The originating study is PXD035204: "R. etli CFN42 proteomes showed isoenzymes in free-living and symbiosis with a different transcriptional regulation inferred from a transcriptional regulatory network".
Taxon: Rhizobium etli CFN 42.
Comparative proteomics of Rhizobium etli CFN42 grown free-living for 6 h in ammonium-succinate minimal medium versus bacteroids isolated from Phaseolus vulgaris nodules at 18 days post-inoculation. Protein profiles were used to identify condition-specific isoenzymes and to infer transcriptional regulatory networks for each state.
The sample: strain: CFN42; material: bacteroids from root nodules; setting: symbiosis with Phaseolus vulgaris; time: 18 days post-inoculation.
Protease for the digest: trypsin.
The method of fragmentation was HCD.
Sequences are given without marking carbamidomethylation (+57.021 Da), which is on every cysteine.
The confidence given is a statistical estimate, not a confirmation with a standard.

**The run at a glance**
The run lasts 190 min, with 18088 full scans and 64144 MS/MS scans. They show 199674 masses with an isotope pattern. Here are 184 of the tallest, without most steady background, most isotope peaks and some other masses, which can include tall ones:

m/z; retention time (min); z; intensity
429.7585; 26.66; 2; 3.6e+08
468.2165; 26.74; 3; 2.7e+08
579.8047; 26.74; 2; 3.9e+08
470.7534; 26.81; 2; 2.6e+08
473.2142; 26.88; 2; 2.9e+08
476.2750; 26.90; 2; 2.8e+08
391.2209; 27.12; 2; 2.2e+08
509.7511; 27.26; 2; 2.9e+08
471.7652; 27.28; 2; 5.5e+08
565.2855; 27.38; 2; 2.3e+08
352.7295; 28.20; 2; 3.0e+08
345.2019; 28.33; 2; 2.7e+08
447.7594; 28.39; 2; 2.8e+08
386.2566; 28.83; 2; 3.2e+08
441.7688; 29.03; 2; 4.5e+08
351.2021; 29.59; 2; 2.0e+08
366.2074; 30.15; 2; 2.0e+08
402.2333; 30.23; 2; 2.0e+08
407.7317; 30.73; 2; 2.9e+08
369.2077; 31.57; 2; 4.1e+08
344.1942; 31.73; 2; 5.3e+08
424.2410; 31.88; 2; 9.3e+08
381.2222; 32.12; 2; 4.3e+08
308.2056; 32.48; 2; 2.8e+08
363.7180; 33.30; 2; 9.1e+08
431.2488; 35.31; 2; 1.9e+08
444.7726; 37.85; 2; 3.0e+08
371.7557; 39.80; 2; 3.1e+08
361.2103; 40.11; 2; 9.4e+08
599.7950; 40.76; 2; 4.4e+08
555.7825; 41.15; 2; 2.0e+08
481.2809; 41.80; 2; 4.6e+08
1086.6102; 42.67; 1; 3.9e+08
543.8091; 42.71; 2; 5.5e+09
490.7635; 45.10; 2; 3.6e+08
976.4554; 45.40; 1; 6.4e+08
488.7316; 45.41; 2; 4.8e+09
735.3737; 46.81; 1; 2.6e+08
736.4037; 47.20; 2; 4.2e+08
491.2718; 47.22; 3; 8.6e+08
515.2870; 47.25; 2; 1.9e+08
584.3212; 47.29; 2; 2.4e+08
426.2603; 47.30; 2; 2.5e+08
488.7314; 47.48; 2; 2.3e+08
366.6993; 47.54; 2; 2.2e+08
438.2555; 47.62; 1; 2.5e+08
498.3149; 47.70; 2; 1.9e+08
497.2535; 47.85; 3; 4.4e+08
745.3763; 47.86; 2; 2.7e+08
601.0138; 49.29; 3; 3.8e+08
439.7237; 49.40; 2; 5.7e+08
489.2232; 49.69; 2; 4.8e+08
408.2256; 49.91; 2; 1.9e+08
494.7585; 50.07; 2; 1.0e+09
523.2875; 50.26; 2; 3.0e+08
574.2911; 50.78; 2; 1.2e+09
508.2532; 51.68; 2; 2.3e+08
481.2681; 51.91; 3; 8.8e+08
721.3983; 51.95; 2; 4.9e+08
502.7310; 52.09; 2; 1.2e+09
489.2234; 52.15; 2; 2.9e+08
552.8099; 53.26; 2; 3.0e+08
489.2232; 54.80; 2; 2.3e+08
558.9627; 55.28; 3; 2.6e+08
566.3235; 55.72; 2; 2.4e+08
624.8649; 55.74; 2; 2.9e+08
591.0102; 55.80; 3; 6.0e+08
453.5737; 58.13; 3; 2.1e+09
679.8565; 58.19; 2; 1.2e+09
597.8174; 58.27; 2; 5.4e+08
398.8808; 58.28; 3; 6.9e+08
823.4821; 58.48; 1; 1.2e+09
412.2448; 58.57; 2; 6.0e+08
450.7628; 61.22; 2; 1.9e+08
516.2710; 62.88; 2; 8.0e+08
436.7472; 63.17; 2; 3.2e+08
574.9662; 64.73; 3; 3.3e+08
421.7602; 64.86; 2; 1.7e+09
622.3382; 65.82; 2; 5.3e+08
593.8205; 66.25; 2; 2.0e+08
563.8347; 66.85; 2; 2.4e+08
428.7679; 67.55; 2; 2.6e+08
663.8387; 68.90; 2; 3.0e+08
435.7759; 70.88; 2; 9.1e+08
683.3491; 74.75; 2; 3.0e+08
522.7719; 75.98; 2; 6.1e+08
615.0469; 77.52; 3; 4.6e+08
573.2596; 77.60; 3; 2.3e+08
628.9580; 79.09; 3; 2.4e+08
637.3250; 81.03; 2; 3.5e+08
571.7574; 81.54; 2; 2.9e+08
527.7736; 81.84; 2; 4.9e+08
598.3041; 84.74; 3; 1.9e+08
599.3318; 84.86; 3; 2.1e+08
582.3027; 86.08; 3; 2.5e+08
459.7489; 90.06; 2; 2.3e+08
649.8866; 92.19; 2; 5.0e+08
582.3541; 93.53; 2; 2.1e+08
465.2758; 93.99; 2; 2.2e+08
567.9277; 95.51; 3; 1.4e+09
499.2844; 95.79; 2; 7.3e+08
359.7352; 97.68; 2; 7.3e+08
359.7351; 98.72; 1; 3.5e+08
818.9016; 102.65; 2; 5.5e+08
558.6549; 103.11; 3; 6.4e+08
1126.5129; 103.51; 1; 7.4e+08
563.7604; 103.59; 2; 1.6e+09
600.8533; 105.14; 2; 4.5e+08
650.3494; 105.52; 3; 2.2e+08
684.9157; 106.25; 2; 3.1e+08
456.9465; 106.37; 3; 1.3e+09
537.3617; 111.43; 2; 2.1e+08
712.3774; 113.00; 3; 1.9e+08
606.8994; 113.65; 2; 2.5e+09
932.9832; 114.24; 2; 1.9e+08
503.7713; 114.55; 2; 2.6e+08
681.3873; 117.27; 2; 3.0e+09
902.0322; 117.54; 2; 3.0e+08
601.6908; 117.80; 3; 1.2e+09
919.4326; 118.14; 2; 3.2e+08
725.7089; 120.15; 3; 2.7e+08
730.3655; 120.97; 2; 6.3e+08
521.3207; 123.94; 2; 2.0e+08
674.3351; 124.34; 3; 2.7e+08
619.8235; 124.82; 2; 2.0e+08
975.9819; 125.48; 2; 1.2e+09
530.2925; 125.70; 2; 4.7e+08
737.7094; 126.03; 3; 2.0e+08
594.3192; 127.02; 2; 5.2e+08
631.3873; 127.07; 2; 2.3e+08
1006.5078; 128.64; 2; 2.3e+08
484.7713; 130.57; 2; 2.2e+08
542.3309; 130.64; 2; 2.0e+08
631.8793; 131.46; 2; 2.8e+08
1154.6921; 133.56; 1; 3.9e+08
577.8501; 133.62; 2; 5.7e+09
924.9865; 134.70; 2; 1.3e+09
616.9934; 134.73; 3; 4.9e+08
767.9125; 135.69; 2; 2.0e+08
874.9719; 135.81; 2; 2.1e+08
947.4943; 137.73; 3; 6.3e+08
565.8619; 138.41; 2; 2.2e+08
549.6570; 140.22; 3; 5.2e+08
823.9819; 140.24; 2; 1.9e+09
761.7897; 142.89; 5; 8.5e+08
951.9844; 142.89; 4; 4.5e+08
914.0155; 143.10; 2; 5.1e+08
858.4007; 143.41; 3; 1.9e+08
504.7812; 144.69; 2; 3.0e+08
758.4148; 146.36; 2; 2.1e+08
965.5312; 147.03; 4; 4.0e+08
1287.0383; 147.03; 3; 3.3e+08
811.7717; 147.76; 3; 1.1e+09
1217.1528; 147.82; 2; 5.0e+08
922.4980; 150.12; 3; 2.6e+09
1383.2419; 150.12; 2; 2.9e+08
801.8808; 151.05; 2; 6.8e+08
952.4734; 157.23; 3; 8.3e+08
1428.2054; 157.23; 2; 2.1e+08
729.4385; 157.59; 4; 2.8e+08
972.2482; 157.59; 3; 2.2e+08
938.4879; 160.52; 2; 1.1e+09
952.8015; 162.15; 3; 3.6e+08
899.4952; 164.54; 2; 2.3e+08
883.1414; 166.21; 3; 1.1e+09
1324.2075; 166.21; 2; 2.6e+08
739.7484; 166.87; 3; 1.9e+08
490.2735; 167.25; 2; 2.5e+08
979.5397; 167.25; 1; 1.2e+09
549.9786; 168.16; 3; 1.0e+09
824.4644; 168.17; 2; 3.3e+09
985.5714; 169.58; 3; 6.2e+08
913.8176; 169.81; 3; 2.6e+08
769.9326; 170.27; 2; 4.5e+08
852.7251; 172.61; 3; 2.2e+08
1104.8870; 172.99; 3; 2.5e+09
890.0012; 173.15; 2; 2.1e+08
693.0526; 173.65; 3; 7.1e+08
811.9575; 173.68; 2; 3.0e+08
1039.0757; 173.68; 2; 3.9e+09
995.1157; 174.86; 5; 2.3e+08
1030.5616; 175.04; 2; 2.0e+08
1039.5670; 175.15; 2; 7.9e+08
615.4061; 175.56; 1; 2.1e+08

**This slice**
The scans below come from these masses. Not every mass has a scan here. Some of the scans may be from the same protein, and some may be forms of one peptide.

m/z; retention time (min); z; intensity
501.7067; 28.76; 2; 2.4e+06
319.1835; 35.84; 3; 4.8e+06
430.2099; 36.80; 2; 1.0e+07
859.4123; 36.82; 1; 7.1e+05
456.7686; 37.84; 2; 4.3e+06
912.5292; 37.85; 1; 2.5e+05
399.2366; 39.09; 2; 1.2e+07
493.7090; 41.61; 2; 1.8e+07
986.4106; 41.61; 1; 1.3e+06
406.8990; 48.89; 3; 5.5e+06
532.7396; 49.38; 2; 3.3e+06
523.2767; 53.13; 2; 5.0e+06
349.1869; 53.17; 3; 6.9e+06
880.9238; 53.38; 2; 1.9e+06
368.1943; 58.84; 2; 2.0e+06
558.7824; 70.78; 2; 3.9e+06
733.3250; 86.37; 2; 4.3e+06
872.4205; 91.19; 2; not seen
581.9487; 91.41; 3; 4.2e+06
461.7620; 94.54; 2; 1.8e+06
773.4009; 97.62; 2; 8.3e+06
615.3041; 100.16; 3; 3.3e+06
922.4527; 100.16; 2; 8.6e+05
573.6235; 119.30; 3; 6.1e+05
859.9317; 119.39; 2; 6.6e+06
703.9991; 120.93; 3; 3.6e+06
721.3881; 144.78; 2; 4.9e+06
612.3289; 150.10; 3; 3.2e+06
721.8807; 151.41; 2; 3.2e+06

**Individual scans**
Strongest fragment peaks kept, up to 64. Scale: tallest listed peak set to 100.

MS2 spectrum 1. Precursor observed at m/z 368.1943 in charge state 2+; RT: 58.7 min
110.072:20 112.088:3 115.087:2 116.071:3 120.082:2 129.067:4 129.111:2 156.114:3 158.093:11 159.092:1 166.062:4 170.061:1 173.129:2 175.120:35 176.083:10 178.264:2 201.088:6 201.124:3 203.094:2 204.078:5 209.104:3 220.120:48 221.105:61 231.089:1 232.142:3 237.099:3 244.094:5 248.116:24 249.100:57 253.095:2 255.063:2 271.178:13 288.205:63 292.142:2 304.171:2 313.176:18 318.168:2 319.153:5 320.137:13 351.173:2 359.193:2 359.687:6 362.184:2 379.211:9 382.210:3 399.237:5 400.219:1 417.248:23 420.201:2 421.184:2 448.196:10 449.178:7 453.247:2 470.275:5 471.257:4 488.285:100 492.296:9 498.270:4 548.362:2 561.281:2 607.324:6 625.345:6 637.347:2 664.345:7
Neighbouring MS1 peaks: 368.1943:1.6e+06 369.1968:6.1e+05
Candidate: AGDLFGR, confident, 99%
From: diguanylate cyclase (RHE_CH02345, Q2K7R1)
Identified fragments: 112.088 Imm-R-NH3, 120.082 Imm-F, 129.067 b2+, 158.093 y1-NH3+, 175.120 y1+, 232.142 y2+, 244.094 b3+, 359.193 precursor-H2O++, 362.184 y3-NH3+, 379.211 y3+, 492.296 y4+, 607.324 y5+, 664.345 y6+

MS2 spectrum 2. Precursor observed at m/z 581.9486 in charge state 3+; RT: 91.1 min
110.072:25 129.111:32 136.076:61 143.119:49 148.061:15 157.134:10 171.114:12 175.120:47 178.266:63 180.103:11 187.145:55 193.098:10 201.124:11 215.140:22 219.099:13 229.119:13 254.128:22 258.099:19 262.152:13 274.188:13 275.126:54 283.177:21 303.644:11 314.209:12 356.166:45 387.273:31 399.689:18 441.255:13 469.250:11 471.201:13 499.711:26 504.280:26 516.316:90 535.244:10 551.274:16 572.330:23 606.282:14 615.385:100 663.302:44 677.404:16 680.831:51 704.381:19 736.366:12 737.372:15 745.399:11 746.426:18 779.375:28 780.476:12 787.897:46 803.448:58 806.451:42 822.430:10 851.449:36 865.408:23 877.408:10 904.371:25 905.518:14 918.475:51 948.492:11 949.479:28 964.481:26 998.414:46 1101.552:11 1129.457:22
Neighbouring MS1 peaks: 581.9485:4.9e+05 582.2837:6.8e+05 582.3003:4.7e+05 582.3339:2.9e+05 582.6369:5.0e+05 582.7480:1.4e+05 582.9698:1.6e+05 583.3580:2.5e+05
Candidate: HHPYAGYDGMVELVR, confident, 99%
From: Nitrogenase iron-molybdenum cofactor biosynthesis protein NifE (RHE_PD00199, Q8KL98)
Identified fragments: 110.072 Imm-H, 136.076 Imm-Y, 175.120 y1+, 201.124 internal-VE-CO, 229.119 internal-VE, 274.188 y2+, 275.126 b2+, 303.644 b5++, 387.273 y3+, 471.201 b8++, 499.711 b9++, 516.316 y4+, 535.244 b4+, 606.282 b5+, 615.385 y5+, 663.302 b6+, 746.426 y6+, 803.448 y7+, 918.475 y8+, 998.414 b9+, 1129.457 b10+

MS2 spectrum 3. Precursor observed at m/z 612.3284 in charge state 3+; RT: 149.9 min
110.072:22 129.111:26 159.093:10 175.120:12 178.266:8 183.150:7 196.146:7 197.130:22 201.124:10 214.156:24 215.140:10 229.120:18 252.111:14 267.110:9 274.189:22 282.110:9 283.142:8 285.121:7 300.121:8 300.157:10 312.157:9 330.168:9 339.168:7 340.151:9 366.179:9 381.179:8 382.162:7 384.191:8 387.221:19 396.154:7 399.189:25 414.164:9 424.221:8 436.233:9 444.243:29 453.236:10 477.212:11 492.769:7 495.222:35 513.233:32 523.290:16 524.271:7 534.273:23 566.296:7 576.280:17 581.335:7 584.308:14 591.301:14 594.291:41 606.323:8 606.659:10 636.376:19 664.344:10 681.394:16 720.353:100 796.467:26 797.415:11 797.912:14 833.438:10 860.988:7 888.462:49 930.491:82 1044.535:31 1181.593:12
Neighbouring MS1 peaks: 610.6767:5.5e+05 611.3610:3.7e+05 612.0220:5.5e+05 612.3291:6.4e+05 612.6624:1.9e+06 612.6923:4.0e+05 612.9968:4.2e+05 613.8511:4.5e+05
Candidate: QIDLAIHNPIWMEVR, confident, 99%
From: Nitrogenase iron-molybdenum cofactor biosynthesis protein NifE (RHE_PD00199, Q8KL98)
Identified fragments: 110.072 Imm-H, 159.093 Imm-W, 175.120 y1+, 201.124 internal-ID-CO, 214.156 a2+, 229.120 internal-ID, 252.111 internal-HN, 274.189 y2+, 300.157 internal-DLA, 339.168 b3-H2O+, 340.151 b3-NH3+, 387.221 b7-H2O++, 436.233 internal-AIHN, 444.243 b8-H2O++, 453.236 b4-NH3+, 492.769 b9-H2O++, 523.290 b5-H2O+, 524.271 b5-NH3+, 534.273 y4+, 591.301 y9++, 606.323 precursor-H2O+++, 606.659 precursor-NH3+++, 636.376 b6-H2O+, 720.353 y5+, 797.415 y13++, 797.912 y13++ isotope, 833.438 y6+, 888.462 b8-NH3+, 930.491 y7+, 1044.535 y8+, 1181.593 y9+

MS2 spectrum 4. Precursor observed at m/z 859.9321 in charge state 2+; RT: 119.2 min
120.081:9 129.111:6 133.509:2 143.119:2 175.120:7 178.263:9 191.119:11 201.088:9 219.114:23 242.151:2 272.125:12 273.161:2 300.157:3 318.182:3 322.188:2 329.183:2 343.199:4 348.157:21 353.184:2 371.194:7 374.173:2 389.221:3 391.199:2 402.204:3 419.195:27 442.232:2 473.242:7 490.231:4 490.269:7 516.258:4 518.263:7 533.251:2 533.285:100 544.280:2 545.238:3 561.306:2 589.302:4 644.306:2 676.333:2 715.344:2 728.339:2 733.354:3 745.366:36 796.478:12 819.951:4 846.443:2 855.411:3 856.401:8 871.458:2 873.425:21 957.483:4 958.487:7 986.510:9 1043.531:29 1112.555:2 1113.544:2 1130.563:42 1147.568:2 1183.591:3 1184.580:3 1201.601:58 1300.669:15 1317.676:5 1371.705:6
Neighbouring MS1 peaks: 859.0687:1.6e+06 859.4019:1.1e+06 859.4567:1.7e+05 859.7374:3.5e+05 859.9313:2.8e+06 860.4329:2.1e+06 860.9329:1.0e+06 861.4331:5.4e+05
Candidate: FAEAVASGIQPDPNFR, confident, 99%
From: Myo-inositol 2-dehydrogenase protein (thuBch, Q2K567)
Identified fragments: 120.081 Imm-F, 175.120 y1+, 191.119 a2+, 201.088 internal-AE, 219.114 b2+, 242.151 internal-IQ, 272.125 internal-AEA, 300.157 internal-EAV, 322.188 y2+, 329.183 internal-AVAS, 348.157 b3+, 371.194 internal-AEAV, 391.199 a4+, 419.195 b4+, 490.269 a5+, 516.258 y4-NH3+, 518.263 b5+, 533.285 y4+, 561.306 a6+, 589.302 b6+, 676.333 b7+, 715.344 b8-H2O+, 728.339 y6-NH3+, 733.354 b8+, 745.366 y6+, 846.443 b9+, 855.411 y7-H2O+, 856.401 y7-NH3+, 873.425 y7+, 986.510 y8+, 1043.531 y9+, 1112.555 y10-H2O+, 1113.544 y10-NH3+, 1130.563 y10+, 1183.591 y11-H2O+, 1184.580 y11-NH3+, 1201.601 y11+, 1300.669 y12+, 1371.705 y13+

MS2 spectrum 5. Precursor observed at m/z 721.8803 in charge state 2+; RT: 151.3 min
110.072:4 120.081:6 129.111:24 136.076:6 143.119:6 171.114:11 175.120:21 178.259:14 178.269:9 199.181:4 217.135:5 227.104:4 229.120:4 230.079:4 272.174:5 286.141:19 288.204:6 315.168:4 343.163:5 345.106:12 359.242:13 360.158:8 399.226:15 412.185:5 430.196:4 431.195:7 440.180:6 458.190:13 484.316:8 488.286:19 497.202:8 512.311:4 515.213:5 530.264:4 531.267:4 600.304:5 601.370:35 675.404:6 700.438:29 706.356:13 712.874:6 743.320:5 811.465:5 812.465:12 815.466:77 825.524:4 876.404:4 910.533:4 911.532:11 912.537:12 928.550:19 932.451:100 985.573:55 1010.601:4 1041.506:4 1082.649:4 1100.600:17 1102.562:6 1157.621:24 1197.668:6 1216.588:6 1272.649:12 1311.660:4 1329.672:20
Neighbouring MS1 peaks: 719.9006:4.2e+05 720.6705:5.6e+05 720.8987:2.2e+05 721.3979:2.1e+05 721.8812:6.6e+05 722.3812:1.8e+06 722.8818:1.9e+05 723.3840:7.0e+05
Candidate: LGDGN[+0.9840]GLDVIEAIR, confident, 99%
From: Acid tolerance regulatory protein ActR (actR, Q2KE48)
Identified fragments: 143.119 a2+, 171.114 b2+, 175.120 y1+, 229.120 internal-LD, 230.079 internal-GDG, 286.141 b3+, 288.204 y2+, 315.168 a4+, 343.163 b4+, 345.106 internal-GDGN[+0.9840], 359.242 y3+, 430.196 a5+, 440.180 b5-H2O+, 458.190 b5+, 488.286 y4+, 497.202 b6-H2O+, 515.213 b6+, 601.370 y5+, 700.438 y6+, 712.874 precursor-H2O++, 743.320 b8+, 815.466 y7+, 910.533 y8-H2O+, 911.532 y8-NH3+, 912.537 y8-NH3+ isotope, 928.550 y8+, 985.573 y9+, 1100.600 y10+, 1157.621 y11+, 1272.649 y12+, 1311.660 y13-H2O+, 1329.672 y13+

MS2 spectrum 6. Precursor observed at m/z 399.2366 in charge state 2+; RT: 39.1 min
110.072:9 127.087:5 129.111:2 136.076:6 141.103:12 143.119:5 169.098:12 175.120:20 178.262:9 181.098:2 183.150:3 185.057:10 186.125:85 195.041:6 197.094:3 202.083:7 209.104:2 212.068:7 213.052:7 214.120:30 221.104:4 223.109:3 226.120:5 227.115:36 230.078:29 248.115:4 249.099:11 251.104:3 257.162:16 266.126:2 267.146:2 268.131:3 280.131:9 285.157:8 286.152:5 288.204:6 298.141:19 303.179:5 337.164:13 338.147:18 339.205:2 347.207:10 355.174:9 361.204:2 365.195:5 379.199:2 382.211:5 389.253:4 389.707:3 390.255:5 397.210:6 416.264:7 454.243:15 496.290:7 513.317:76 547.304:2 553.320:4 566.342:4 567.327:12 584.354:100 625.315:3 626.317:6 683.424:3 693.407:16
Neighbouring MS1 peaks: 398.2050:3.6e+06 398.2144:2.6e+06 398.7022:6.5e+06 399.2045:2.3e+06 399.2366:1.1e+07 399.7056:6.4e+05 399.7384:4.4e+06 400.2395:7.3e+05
Candidate: NVAPLQR, confident, 99%
From: Myo-inositol 2-dehydrogenase protein (thuBch, Q2K567)
Identified fragments: 141.103 internal-AP-CO, 169.098 internal-AP, 175.120 y1+, 186.125 a2+, 197.094 b2-NH3+, 214.120 b2+, 257.162 y4++, 267.146 b3-H2O+, 268.131 b3-NH3+, 285.157 b3+, 286.152 y2-NH3+, 303.179 y2+, 339.205 internal-PLQ, 382.211 b4+, 416.264 y3+, 496.290 y4-NH3+, 513.317 y4+, 567.327 y5-NH3+, 584.354 y5+, 683.424 y6+

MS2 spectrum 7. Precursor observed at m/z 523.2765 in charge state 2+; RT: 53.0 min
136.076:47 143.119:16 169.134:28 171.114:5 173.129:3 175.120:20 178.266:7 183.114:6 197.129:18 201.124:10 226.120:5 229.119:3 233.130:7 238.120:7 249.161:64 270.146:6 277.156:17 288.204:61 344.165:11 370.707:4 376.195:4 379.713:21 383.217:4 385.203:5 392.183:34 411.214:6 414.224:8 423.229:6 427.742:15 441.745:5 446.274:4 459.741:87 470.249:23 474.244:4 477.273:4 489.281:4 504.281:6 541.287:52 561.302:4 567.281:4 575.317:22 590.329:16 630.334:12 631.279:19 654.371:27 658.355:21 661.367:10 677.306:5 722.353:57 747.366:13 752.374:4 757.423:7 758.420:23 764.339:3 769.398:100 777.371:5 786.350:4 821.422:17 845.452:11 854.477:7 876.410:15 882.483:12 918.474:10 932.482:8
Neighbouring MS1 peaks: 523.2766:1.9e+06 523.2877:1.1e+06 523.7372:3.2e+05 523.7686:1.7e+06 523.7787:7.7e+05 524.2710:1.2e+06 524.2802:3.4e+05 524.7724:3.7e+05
Candidate: YLDIASAHR, confident, 99%
From: Nitrogenase iron-molybdenum cofactor biosynthesis protein NifE (RHE_PD00199, Q8KL98)
Identified fragments: 136.076 Imm-Y, 175.120 y1+, 249.161 a2+, 277.156 b2+, 376.195 y7-H2O++, 383.217 y3+, 385.203 y7++, 392.183 b3+, 441.745 y8++, 470.249 y4+, 541.287 y5+, 654.371 y6+, 752.374 y7-NH3+, 769.398 y7+, 882.483 y8+
Another precursor seems to contribute: GAPVM[+15.9949]ATDLR [z=2] - 226.120 b3+, 288.204 y2+, 504.281 y4+, 575.317 y5+, 722.353 y6+, 821.422 y7+, 918.474 y8+

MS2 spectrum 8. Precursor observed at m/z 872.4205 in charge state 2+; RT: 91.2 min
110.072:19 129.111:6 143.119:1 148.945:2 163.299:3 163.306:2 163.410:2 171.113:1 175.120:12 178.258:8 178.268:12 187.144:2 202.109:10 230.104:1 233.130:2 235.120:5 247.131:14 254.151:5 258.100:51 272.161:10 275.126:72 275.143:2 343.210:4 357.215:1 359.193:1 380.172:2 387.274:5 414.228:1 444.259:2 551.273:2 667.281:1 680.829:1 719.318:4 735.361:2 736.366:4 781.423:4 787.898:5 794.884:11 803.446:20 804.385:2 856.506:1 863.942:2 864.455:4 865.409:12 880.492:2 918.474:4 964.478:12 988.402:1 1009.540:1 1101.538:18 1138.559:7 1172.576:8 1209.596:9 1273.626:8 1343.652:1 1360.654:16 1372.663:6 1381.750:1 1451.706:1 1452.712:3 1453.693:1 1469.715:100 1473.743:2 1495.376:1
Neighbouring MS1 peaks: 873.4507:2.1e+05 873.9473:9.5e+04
The same neutral mass as scan 2, at another charge and at about the same time. The peaks in common include that scan's b2+, y1+, y3+, y7+ and y8+.
Candidate: HHPYAGYDGMVELVR, confident, 99%
From: Nitrogenase iron-molybdenum cofactor biosynthesis protein NifE (RHE_PD00199, Q8KL98)
Identified fragments: 110.072 Imm-H, 175.120 y1+, 235.120 internal-HP, 247.131 a2+, 275.126 b2+, 387.274 y3+, 735.361 y13++, 794.884 y14-H2O++, 803.446 y7+, 918.474 y8+, 1138.559 y10+, 1209.596 y11+, 1372.663 y12+, 1451.706 y13-H2O+, 1469.715 y13+

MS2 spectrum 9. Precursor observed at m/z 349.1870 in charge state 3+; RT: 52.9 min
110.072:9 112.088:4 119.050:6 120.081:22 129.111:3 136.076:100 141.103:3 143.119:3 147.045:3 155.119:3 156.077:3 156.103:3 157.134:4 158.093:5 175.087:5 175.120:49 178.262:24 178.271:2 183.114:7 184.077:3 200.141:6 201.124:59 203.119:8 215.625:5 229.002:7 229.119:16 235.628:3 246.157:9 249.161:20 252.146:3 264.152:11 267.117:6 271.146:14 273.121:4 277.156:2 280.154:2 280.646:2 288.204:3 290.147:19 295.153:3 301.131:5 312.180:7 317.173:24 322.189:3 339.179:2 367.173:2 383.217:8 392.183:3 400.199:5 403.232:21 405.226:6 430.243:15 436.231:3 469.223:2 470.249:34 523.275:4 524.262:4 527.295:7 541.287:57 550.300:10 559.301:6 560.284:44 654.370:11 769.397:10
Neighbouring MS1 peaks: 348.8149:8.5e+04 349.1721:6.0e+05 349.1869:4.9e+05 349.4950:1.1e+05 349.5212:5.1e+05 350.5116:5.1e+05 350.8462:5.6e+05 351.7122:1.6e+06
The same neutral mass as scan 7, in a different charge state and at about the same time. Recurring here: that scan's b2+, b3+, y1+, y3+, y4+, y5+, y6+ and y7+.
Candidate: YLDIASAHR, confident, 99%
From: Nitrogenase iron-molybdenum cofactor biosynthesis protein NifE (RHE_PD00199, Q8KL98)
Identified fragments: 110.072 Imm-H, 112.088 Imm-R-NH3, 136.076 Imm-Y, 158.093 y1-NH3+, 175.120 y1+, 201.124 internal-LD-CO, 229.119 internal-LD, 235.628 y4++, 249.161 a2+, 271.146 y5++, 277.156 b2+, 295.153 y2-NH3+, 312.180 y2+, 367.173 internal-ASAH, 383.217 y3+, 392.183 b3+, 470.249 y4+, 523.275 y5-H2O+, 524.262 y5-NH3+, 541.287 y5+, 654.370 y6+, 769.397 y7+

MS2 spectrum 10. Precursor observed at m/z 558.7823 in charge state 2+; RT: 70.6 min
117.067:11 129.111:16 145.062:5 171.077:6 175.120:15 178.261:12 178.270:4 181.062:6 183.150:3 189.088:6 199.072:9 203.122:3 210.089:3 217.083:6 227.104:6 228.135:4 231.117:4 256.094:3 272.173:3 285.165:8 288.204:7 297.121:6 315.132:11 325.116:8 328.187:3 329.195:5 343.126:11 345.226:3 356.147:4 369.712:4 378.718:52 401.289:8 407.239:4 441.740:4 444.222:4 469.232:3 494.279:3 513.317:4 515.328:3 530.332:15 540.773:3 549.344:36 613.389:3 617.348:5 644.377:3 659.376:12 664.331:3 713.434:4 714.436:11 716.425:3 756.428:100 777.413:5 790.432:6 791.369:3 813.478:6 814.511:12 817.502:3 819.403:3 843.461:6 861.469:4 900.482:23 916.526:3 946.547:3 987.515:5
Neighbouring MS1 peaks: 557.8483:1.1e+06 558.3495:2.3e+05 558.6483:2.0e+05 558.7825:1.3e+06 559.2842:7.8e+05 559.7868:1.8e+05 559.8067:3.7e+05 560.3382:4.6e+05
Candidate: ESGSPEELIR, confident, 99%
From: Hypothetical conserved protein (RHE_CH00117, Q2KDZ4)
Identified fragments: 117.067 internal-SG-CO, 145.062 internal-SG, 175.120 y1+, 189.088 a2+, 199.072 b2-H2O+, 217.083 b2+, 227.104 internal-PE, 256.094 b3-H2O+, 288.204 y2+, 343.126 b4-H2O+, 356.147 internal-PEE, 369.712 y6-H2O++, 378.718 y6++, 401.289 y3+, 441.740 y8-H2O++, 469.232 internal-PEEL, 530.332 y4+, 659.376 y5+, 756.428 y6+, 843.461 y7+, 900.482 y8+, 987.515 y9+

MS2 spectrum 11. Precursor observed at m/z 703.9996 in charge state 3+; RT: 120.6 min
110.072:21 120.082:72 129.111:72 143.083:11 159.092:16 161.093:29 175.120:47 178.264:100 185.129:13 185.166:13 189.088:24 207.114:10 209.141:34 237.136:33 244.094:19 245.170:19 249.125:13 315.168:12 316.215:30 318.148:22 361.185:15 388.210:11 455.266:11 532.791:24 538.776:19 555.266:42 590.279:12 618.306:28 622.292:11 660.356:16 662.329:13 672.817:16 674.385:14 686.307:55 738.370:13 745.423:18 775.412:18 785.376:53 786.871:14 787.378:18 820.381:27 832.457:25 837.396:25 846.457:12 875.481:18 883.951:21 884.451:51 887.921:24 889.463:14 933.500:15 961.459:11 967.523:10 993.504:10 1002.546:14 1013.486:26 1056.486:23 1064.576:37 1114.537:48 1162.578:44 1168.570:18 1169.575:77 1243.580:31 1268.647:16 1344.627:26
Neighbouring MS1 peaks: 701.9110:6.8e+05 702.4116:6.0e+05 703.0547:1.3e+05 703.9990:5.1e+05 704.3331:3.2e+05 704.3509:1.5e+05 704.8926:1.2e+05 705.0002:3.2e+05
Candidate: TSFTTDLTETEVVMGHGER, confident, 99%
From: Nitrogenase iron-molybdenum cofactor biosynthesis protein NifE (RHE_PD00199, Q8KL98)
Identified fragments: 110.072 Imm-H, 120.082 Imm-F, 161.093 a2+, 175.120 y1+, 189.088 b2+, 249.125 internal-FT, 318.148 b3-H2O+, 361.185 y3+, 555.266 y5+, 622.292 y11++, 672.817 y12++, 686.307 y6+, 785.376 y7+, 786.871 y14++, 787.378 y14++ isotope, 837.396 y15++, 884.451 y8+, 887.921 y16++, 961.459 y17++, 1013.486 y9+, 1114.537 y10+, 1243.580 y11+, 1344.627 y12+

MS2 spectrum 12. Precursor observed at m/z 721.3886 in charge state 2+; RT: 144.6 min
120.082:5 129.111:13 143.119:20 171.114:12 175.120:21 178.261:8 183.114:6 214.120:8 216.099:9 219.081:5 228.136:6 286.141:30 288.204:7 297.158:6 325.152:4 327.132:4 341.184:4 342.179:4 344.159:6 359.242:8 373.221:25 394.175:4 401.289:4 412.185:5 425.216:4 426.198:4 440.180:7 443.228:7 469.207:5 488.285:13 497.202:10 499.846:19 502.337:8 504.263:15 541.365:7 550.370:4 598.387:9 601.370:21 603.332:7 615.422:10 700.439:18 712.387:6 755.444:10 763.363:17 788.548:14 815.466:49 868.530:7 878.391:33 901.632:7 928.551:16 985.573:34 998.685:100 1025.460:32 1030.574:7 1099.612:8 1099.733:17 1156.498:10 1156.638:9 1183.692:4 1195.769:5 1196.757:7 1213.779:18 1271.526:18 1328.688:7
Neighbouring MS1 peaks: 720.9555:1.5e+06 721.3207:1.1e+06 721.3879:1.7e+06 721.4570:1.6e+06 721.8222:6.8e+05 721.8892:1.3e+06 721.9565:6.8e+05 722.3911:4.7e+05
Compared with scan 5, this peptide measures about 0.98 Da lighter. Recurring here: that scan's y2+, y3+, y4+, y5+, y6+, y7+, y8+ and y9+. Shifted by that mass: scan 5's y10+ to 1099.612, y11+ to 1156.638, y13+ to 1328.688.
Candidate: LGDGNGLDVIEAIR, confident, 99%
From: Acid tolerance regulatory protein ActR (actR, Q2KE48)
Identified fragments: 143.119 a2+, 171.114 b2+, 175.120 y1+, 286.141 b3+, 288.204 y2+, 325.152 b4-H2O+, 342.179 internal-GNGL, 359.242 y3+, 440.180 b5-NH3+, 488.285 y4+, 497.202 b6-NH3+, 601.370 y5+, 700.439 y6+, 712.387 precursor-H2O++, 815.466 y7+, 928.551 y8+, 985.573 y9+, 1099.612 y10+, 1156.638 y11+, 1328.688 y13+
Another precursor seems to contribute: GIDMFDCVMPTR [z=2] - 373.221 y3+, 504.263 y4+, 603.332 y5+, 763.363 y6+, 878.391 y7+, 1025.460 y8+, 1156.498 y9+, 1271.526 y10+

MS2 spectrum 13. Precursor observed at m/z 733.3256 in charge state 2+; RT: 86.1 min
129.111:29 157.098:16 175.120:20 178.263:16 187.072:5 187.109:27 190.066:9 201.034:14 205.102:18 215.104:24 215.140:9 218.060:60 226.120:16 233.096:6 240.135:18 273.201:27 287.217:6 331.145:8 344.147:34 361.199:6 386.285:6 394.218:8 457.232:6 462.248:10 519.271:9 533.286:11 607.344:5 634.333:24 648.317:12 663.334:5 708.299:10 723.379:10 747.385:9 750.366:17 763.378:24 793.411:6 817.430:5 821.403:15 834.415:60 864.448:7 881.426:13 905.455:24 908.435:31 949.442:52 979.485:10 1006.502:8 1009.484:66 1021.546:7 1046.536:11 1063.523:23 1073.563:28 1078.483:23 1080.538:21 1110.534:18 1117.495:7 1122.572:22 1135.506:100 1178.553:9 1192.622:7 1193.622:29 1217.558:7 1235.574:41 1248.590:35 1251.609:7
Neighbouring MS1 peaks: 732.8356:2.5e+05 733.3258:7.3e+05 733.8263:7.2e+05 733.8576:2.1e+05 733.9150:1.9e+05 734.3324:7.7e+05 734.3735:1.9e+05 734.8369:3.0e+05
Candidate: GCLGEDAETATWR, confident, 99%
From: Myo-inositol 2-dehydrogenase protein (thuBch, Q2K567)
Identified fragments: 175.120 y1+, 190.066 a2+, 218.060 b2+, 331.145 b3+, 361.199 y2+, 462.248 y3+, 533.286 y4+, 634.333 y5+, 763.378 y6+, 834.415 y7+, 949.442 y8+, 1078.483 y9+, 1117.495 y10-H2O+, 1135.506 y10+, 1248.590 y11+

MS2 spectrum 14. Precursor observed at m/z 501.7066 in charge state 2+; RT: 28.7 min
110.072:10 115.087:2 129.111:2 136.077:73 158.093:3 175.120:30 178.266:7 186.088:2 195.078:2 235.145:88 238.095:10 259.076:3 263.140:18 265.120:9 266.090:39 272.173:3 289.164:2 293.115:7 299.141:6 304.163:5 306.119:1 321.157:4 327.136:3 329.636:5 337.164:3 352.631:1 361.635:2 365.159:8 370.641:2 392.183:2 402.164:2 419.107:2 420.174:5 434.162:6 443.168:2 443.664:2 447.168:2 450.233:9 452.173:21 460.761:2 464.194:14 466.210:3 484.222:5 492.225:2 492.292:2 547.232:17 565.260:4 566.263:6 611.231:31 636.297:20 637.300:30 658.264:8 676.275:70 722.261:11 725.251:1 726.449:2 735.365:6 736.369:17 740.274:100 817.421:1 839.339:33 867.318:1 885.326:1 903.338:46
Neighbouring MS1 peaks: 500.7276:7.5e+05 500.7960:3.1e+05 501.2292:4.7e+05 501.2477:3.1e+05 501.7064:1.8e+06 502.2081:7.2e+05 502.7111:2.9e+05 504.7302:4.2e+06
Candidate: VYEM[+15.9949]CER, confident, 99%
From: Acid tolerance regulatory protein ActR (actR, Q2KE48)
Identified fragments: 136.077 Imm-Y, 158.093 y1-NH3+, 175.120 y1+, 235.145 a2+, 263.140 b2+, 265.120 internal-YE-CO, 293.115 internal-YE, 304.163 y2+, 306.119 y4++, 361.635 y5-H2O++, 370.641 y5++, 392.183 b3+, 420.174 y6-CH4SO++, 443.168 y6-H2O++, 443.664 y6-NH3++, 447.168 y3-NH3+, 452.173 y6++, 464.194 y3+, 547.232 y4-CH4SO+, 611.231 y4+, 676.275 y5-CH4SO+, 722.261 y5-H2O+, 740.274 y5+, 839.339 y6-CH4SO+, 885.326 y6-H2O+, 903.338 y6+

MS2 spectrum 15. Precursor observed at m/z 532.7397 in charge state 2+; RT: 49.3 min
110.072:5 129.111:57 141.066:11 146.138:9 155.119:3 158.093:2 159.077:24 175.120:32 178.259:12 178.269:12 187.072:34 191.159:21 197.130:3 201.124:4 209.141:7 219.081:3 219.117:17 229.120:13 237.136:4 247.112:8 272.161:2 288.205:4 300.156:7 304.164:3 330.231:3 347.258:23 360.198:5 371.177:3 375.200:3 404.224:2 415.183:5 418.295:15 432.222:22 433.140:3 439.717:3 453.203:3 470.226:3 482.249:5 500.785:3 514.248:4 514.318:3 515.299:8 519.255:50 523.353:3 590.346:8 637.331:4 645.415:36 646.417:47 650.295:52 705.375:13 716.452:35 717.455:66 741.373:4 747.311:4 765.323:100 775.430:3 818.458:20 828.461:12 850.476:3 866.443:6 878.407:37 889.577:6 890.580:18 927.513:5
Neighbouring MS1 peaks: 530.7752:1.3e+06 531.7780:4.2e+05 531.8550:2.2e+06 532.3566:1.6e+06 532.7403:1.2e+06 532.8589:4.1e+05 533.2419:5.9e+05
Candidate: GEIDMSGAER, confident, 99%
From: Probable molecular chaperone protein, DnaJ family (RHE_PB00097, Q2K225)
Identified fragments: 158.093 y1-NH3+, 159.077 a2+, 175.120 y1+, 187.072 b2+, 272.161 a3+, 300.156 b3+, 304.164 y2+, 375.200 y3+, 415.183 b4+, 432.222 y4+, 519.255 y5+, 650.295 y6+, 747.311 y7-H2O+, 765.323 y7+, 878.407 y8+

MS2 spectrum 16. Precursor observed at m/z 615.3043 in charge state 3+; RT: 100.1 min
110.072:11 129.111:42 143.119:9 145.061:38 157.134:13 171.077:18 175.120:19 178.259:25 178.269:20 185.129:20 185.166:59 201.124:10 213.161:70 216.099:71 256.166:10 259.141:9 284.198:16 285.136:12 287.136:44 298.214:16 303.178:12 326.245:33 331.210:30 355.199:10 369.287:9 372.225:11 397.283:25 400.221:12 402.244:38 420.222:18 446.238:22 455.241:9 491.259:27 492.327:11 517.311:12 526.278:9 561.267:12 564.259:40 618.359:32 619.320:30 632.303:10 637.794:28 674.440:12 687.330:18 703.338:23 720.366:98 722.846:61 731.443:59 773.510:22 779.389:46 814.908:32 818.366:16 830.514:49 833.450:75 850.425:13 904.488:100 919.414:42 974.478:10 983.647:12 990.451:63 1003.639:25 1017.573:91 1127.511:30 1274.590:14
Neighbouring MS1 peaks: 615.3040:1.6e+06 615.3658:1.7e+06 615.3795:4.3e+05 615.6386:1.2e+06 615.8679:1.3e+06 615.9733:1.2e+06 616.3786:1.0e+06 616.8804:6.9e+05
Candidate: SGAALAVFHATDAADDGVR, confident, 99%
From: Hypothetical conserved protein (RHE_CH00117, Q2KDZ4)
Identified fragments: 110.072 Imm-H, 145.061 b2+, 175.120 y1+, 216.099 b3+, 256.166 internal-AAL, 259.141 a4+, 284.198 internal-LAV, 287.136 b4+, 331.210 y3+, 372.225 a5+, 400.221 b5+, 446.238 y4+, 455.241 internal-AVFH, 561.267 y5+, 564.259 y11++, 632.303 y6+, 637.794 y12++, 687.330 y13++, 703.338 y7+, 722.846 y14++, 779.389 y15++, 814.908 y16++, 818.366 y8+, 850.425 y17++, 919.414 y9+, 990.451 y10+, 1127.511 y11+, 1274.590 y12+

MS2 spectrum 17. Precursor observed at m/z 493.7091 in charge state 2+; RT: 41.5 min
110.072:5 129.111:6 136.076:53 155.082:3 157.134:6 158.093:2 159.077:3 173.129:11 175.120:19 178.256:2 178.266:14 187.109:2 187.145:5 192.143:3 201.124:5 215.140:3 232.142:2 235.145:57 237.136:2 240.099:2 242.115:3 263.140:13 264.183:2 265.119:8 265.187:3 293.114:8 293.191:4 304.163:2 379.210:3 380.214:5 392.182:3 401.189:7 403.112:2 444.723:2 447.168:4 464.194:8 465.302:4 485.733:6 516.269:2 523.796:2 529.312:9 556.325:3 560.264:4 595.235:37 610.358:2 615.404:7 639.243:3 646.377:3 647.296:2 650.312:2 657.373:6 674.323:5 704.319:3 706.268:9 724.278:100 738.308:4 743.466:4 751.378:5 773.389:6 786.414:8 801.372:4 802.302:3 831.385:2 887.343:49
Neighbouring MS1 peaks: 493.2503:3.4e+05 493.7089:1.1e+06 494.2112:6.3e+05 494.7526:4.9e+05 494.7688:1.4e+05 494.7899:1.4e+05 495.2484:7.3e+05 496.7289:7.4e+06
Against scan 14, the neutral mass is about 16.00 Da lighter. Recurring here: that scan's b2+, b3+, y1+, y2+ and y3+. Moved by the same mass: scan 14's y4+ to 595.235, y5+ to 724.278, y6+ to 887.343.
Candidate: VYEMCER, confident, 99%
From: Acid tolerance regulatory protein ActR (actR, Q2KE48)
Identified fragments: 136.076 Imm-Y, 158.093 y1-NH3+, 175.120 y1+, 235.145 a2+, 263.140 b2+, 265.119 internal-YE-CO, 293.114 internal-YE, 304.163 y2+, 392.182 b3+, 447.168 y3-NH3+, 464.194 y3+, 595.235 y4+, 706.268 y5-H2O+, 724.278 y5+, 887.343 y6+

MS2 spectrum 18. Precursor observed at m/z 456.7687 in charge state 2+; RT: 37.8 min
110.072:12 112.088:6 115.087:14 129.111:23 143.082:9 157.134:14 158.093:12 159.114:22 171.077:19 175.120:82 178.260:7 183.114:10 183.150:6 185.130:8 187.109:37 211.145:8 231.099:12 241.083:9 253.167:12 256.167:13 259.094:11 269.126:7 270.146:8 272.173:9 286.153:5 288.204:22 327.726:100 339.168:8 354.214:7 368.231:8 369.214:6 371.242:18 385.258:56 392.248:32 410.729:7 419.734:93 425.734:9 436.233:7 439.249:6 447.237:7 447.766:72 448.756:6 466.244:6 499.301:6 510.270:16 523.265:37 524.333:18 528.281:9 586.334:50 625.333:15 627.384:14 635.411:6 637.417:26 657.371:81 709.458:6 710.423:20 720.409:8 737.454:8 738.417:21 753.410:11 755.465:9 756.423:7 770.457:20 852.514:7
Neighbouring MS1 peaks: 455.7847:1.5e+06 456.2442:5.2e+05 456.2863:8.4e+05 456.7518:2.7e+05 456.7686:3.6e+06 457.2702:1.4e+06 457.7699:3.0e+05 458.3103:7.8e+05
Candidate: AAIASQPVR, probable, 95%
From: diguanylate cyclase (RHE_CH02345, Q2K7R1)
Identified fragments: 112.088 Imm-R-NH3, 115.087 a2+, 143.082 b2+, 158.093 y1-NH3+, 175.120 y1+, 256.167 b3+, 354.214 y3-NH3+, 371.242 y3+, 447.766 precursor-H2O++, 499.301 y4+, 586.334 y5+, 657.371 y6+, 710.423 a8+, 720.409 b8-H2O+, 738.417 b8+, 770.457 y7+

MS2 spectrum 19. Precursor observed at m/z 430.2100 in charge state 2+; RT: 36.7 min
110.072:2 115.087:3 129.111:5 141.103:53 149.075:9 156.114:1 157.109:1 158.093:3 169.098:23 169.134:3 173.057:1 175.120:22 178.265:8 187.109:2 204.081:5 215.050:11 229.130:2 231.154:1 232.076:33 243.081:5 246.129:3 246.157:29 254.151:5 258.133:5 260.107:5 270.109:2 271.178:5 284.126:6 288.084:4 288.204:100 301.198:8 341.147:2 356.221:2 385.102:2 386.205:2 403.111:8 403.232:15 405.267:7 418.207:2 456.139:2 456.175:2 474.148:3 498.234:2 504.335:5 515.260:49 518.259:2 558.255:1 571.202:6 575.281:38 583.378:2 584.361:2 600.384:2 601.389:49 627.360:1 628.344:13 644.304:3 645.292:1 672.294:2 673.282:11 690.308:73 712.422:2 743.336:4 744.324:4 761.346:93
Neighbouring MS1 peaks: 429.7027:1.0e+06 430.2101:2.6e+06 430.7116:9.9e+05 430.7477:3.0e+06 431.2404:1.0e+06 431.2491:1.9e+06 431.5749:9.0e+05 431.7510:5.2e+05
Candidate: ACIPGDAR, confident, 99%
From: Nitrogenase iron-molybdenum cofactor biosynthesis protein NifE (RHE_PD00199, Q8KL98)
Identified fragments: 157.109 y1-H2O+, 158.093 y1-NH3+, 175.120 y1+, 204.081 a2+, 229.130 y2-NH3+, 232.076 b2+, 246.157 y2+, 258.133 y5++, 270.109 internal-PGD, 341.147 internal-PGDA, 418.207 y4+, 498.234 y5-NH3+, 515.260 y5+, 628.344 y6+

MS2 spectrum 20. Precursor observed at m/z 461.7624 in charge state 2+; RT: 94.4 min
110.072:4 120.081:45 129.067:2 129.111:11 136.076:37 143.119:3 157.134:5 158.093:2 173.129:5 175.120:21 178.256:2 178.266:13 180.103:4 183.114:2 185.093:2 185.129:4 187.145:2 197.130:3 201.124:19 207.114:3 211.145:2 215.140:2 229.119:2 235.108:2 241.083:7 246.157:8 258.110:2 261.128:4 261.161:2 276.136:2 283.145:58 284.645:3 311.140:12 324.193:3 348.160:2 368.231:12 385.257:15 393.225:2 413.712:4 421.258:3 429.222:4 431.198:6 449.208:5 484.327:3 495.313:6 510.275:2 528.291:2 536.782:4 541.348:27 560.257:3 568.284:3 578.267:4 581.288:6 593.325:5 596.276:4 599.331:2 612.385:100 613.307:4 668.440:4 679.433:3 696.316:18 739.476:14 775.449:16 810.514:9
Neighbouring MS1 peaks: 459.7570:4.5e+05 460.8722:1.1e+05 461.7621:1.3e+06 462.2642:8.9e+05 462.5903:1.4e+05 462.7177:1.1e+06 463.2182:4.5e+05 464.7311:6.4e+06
Candidate: FYAGVPLR, confident, 99%
From: diguanylate cyclase (RHE_CH02345, Q2K7R1)
Identified fragments: 120.081 Imm-F, 129.067 internal-AG, 136.076 Imm-Y, 158.093 y1-NH3+, 175.120 y1+, 197.130 internal-VP, 207.114 internal-YA-CO, 211.145 internal-PL, 235.108 internal-YA, 283.145 a2+, 311.140 b2+, 368.231 y3-NH3+, 385.257 y3+, 484.327 y4+, 541.348 y5+, 612.385 y6+, 775.449 y7+

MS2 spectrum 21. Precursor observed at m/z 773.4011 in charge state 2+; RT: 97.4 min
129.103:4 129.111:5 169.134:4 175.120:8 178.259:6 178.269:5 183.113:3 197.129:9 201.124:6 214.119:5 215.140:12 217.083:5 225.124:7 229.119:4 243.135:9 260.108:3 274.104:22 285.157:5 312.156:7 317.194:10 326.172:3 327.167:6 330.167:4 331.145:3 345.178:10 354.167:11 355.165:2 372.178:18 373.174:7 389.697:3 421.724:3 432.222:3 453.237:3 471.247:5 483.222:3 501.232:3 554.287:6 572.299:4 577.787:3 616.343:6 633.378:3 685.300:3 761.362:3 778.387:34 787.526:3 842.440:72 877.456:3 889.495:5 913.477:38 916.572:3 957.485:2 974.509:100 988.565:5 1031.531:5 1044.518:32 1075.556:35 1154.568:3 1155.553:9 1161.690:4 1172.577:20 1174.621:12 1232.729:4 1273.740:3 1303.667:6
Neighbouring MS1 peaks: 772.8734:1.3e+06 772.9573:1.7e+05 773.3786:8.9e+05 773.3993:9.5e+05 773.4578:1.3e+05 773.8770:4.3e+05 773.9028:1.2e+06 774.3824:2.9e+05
Candidate: EIEVTPVPTNYQR, confident, 99%
From: Myo-inositol 2-dehydrogenase protein (thuBch, Q2K567)
Identified fragments: 169.134 internal-PV-CO, 175.120 y1+, 183.113 internal-VT-H2O, 197.129 internal-PV, 201.124 internal-VT, 215.140 a2+, 225.124 b2-H2O+, 229.119 internal-EV, 243.135 b2+, 312.156 internal-EVT-H2O, 330.167 internal-EVT, 354.167 b3-H2O+, 372.178 b3+, 389.697 y6++, 453.237 b4-H2O+, 471.247 b4+, 554.287 b5-H2O+, 572.299 b5+, 761.362 y6-NH3+, 778.387 y6+, 877.456 y7+, 957.485 y8-NH3+, 974.509 y8+, 1075.556 y9+, 1174.621 y10+, 1303.667 y11+
Another precursor seems to contribute: TDGVQMAPEAIDAAR [z=2] - 217.083 b2+, 274.104 b3+, 317.194 y3+, 373.174 b4+, 432.222 y4+, 501.232 b5+, 616.343 y6+, 842.440 y8+, 913.477 y9+, 1044.518 y10+, 1172.577 y11+

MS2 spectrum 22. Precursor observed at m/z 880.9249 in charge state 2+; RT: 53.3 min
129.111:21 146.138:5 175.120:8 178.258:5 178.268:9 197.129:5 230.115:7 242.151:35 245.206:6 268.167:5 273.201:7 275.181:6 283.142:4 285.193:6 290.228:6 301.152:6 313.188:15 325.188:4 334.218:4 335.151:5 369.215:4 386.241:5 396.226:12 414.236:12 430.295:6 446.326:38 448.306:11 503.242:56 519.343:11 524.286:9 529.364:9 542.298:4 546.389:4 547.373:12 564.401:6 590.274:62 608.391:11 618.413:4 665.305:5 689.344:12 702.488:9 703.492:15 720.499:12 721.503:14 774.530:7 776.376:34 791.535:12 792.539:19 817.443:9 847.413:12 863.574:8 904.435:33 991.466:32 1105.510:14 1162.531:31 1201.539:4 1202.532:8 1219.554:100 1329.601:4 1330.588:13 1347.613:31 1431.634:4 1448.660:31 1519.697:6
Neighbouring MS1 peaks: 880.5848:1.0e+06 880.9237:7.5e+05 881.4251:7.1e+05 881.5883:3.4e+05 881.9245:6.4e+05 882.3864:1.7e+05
Candidate: GALATQGGNSGASVSPACR, confident, 99%
From: Uncharacterized protein (RHE_CH01184, Q2KAZ7)
Identified fragments: 175.120 y1+, 230.115 internal-TQ, 242.151 b3+, 283.142 internal-ATQ-H2O, 285.193 a4+, 301.152 internal-ATQ, 313.188 b4+, 335.151 y2+, 386.241 a5+, 396.226 b5-H2O+, 414.236 b5+, 503.242 y4+, 524.286 b6-H2O+, 542.298 b6+, 590.274 y5+, 665.305 y14-H2O++, 689.344 y6+, 776.376 y7+, 847.413 y8+, 904.435 y9+, 991.466 y10+, 1105.510 y11+, 1162.531 y12+, 1201.539 y13-H2O+, 1202.532 y13-NH3+, 1219.554 y13+, 1329.601 y14-H2O+, 1330.588 y14-NH3+, 1347.613 y14+, 1431.634 y15-NH3+, 1448.660 y15+, 1519.697 y16+

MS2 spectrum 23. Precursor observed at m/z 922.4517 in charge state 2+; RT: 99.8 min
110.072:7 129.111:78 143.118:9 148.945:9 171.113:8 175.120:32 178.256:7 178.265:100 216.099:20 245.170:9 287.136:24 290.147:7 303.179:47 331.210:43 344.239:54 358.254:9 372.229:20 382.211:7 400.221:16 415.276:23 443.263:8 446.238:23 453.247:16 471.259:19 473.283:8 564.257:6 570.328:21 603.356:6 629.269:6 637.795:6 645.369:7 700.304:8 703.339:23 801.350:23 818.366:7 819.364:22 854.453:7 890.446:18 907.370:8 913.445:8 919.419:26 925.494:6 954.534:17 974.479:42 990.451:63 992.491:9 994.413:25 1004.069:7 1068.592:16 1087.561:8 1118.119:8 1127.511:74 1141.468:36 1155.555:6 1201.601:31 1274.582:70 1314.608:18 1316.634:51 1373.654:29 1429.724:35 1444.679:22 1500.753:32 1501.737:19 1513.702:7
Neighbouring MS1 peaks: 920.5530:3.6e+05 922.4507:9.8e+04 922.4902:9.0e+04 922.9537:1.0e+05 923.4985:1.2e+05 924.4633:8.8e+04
The same neutral mass as scan 16, at another charge and at about the same time. The peaks in common include scan 16's y7+, y8+, y9+, y10+, y11+, y11++, y12+ and y12++.
Candidate: SGAALAVFHATDAADDGVR, confident, 99%
From: Hypothetical conserved protein (RHE_CH00117, Q2KDZ4)
Identified fragments: 110.072 Imm-H, 143.118 internal-AV-CO, 171.113 internal-AV, 175.120 y1+, 216.099 b3+, 287.136 b4+, 331.210 y3+, 382.211 b5-H2O+, 400.221 b5+, 443.263 a6+, 446.238 y4+, 453.247 b6-H2O+, 471.259 b6+, 564.257 y11++, 570.328 b7+, 637.795 y12++, 703.339 y7+, 818.366 y8+, 854.453 b9+, 913.445 precursor-H2O++, 919.419 y9+, 925.494 b10+, 990.451 y10+, 1127.511 y11+, 1274.582 y12+, 1373.654 y13+, 1444.679 y14+, 1513.702 b16+

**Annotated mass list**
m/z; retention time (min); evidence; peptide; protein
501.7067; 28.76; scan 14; VYEM[+15.9949]CER; actR
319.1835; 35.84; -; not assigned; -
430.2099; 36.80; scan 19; ACIPGDAR; Nitrogenase iron-molybdenum cofactor biosynthesis protein NifE (Q8KL98)
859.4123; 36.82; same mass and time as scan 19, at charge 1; ACIPGDAR; Nitrogenase iron-molybdenum cofactor biosynthesis protein NifE (Q8KL98)
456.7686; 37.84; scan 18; AAIASQPVR; diguanylate cyclase (Q2K7R1)
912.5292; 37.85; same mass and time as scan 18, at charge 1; AAIASQPVR; diguanylate cyclase (Q2K7R1)
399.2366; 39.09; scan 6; NVAPLQR; thuBch
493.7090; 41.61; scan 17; VYEMCER; actR
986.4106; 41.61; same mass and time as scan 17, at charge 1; VYEMCER; actR
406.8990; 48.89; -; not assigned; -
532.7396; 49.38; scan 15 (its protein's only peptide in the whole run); GEIDMSGAER; Probable molecular chaperone protein, DnaJ family (Q2K225) (rests on one peptide)
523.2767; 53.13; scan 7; YLDIASAHR; Nitrogenase iron-molybdenum cofactor biosynthesis protein NifE (Q8KL98)
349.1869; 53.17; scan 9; YLDIASAHR; Nitrogenase iron-molybdenum cofactor biosynthesis protein NifE (Q8KL98)
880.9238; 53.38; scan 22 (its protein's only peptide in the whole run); GALATQGGNSGASVSPACR; Uncharacterized protein (Q2KAZ7) (rests on one peptide)
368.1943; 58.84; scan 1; AGDLFGR; diguanylate cyclase (Q2K7R1)
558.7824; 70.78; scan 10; ESGSPEELIR; Hypothetical conserved protein (Q2KDZ4)
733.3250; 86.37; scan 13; GCLGEDAETATWR; thuBch
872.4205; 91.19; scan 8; HHPYAGYDGMVELVR; Nitrogenase iron-molybdenum cofactor biosynthesis protein NifE (Q8KL98)
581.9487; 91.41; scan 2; HHPYAGYDGMVELVR; Nitrogenase iron-molybdenum cofactor biosynthesis protein NifE (Q8KL98)
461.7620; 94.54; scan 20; FYAGVPLR; diguanylate cyclase (Q2K7R1)
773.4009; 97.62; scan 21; EIEVTPVPTNYQR; thuBch
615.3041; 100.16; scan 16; SGAALAVFHATDAADDGVR; Hypothetical conserved protein (Q2KDZ4)
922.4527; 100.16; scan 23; SGAALAVFHATDAADDGVR; Hypothetical conserved protein (Q2KDZ4)
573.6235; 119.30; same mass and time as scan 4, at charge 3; FAEAVASGIQPDPNFR; thuBch
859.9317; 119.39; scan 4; FAEAVASGIQPDPNFR; thuBch
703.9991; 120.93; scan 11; TSFTTDLTETEVVMGHGER; Nitrogenase iron-molybdenum cofactor biosynthesis protein NifE (Q8KL98)
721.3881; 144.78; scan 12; LGDGNGLDVIEAIR; actR
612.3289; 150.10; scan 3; QIDLAIHNPIWMEVR; Nitrogenase iron-molybdenum cofactor biosynthesis protein NifE (Q8KL98)
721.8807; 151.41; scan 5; LGDGN[+0.9840]GLDVIEAIR; actR

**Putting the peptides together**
- Scans 1, 18 and 20: 3 peptides of diguanylate cyclase (RHE_CH02345, Q2K7R1). These scans cover residues 120-127, 243-249 and 276-284 of its 417 residues.
- Scans 2, 3, 7, 8, 9, 11 and 19: 5 peptides of Nitrogenase iron-molybdenum cofactor biosynthesis protein NifE (RHE_PD00199, Q8KL98). These scans cover residues 90-108, 225-241 and 425-454 of its 496 residues.
- Scans 4, 6, 13 and 21: 4 peptides of Myo-inositol 2-dehydrogenase protein (thuBch, Q2K567). These scans cover residues 124-130 and 282-323 of its 347 residues.
- Scans 5, 12, 14 and 17: 2 peptides of Acid tolerance regulatory protein ActR (actR, Q2KE48). These scans cover residues 74-87 and 160-166 of its 192 residues.
- Scans 10, 16 and 23: 2 peptides of Hypothetical conserved protein (RHE_CH00117, Q2KDZ4). These scans cover residues 30-39 and 131-149 of its 229 residues.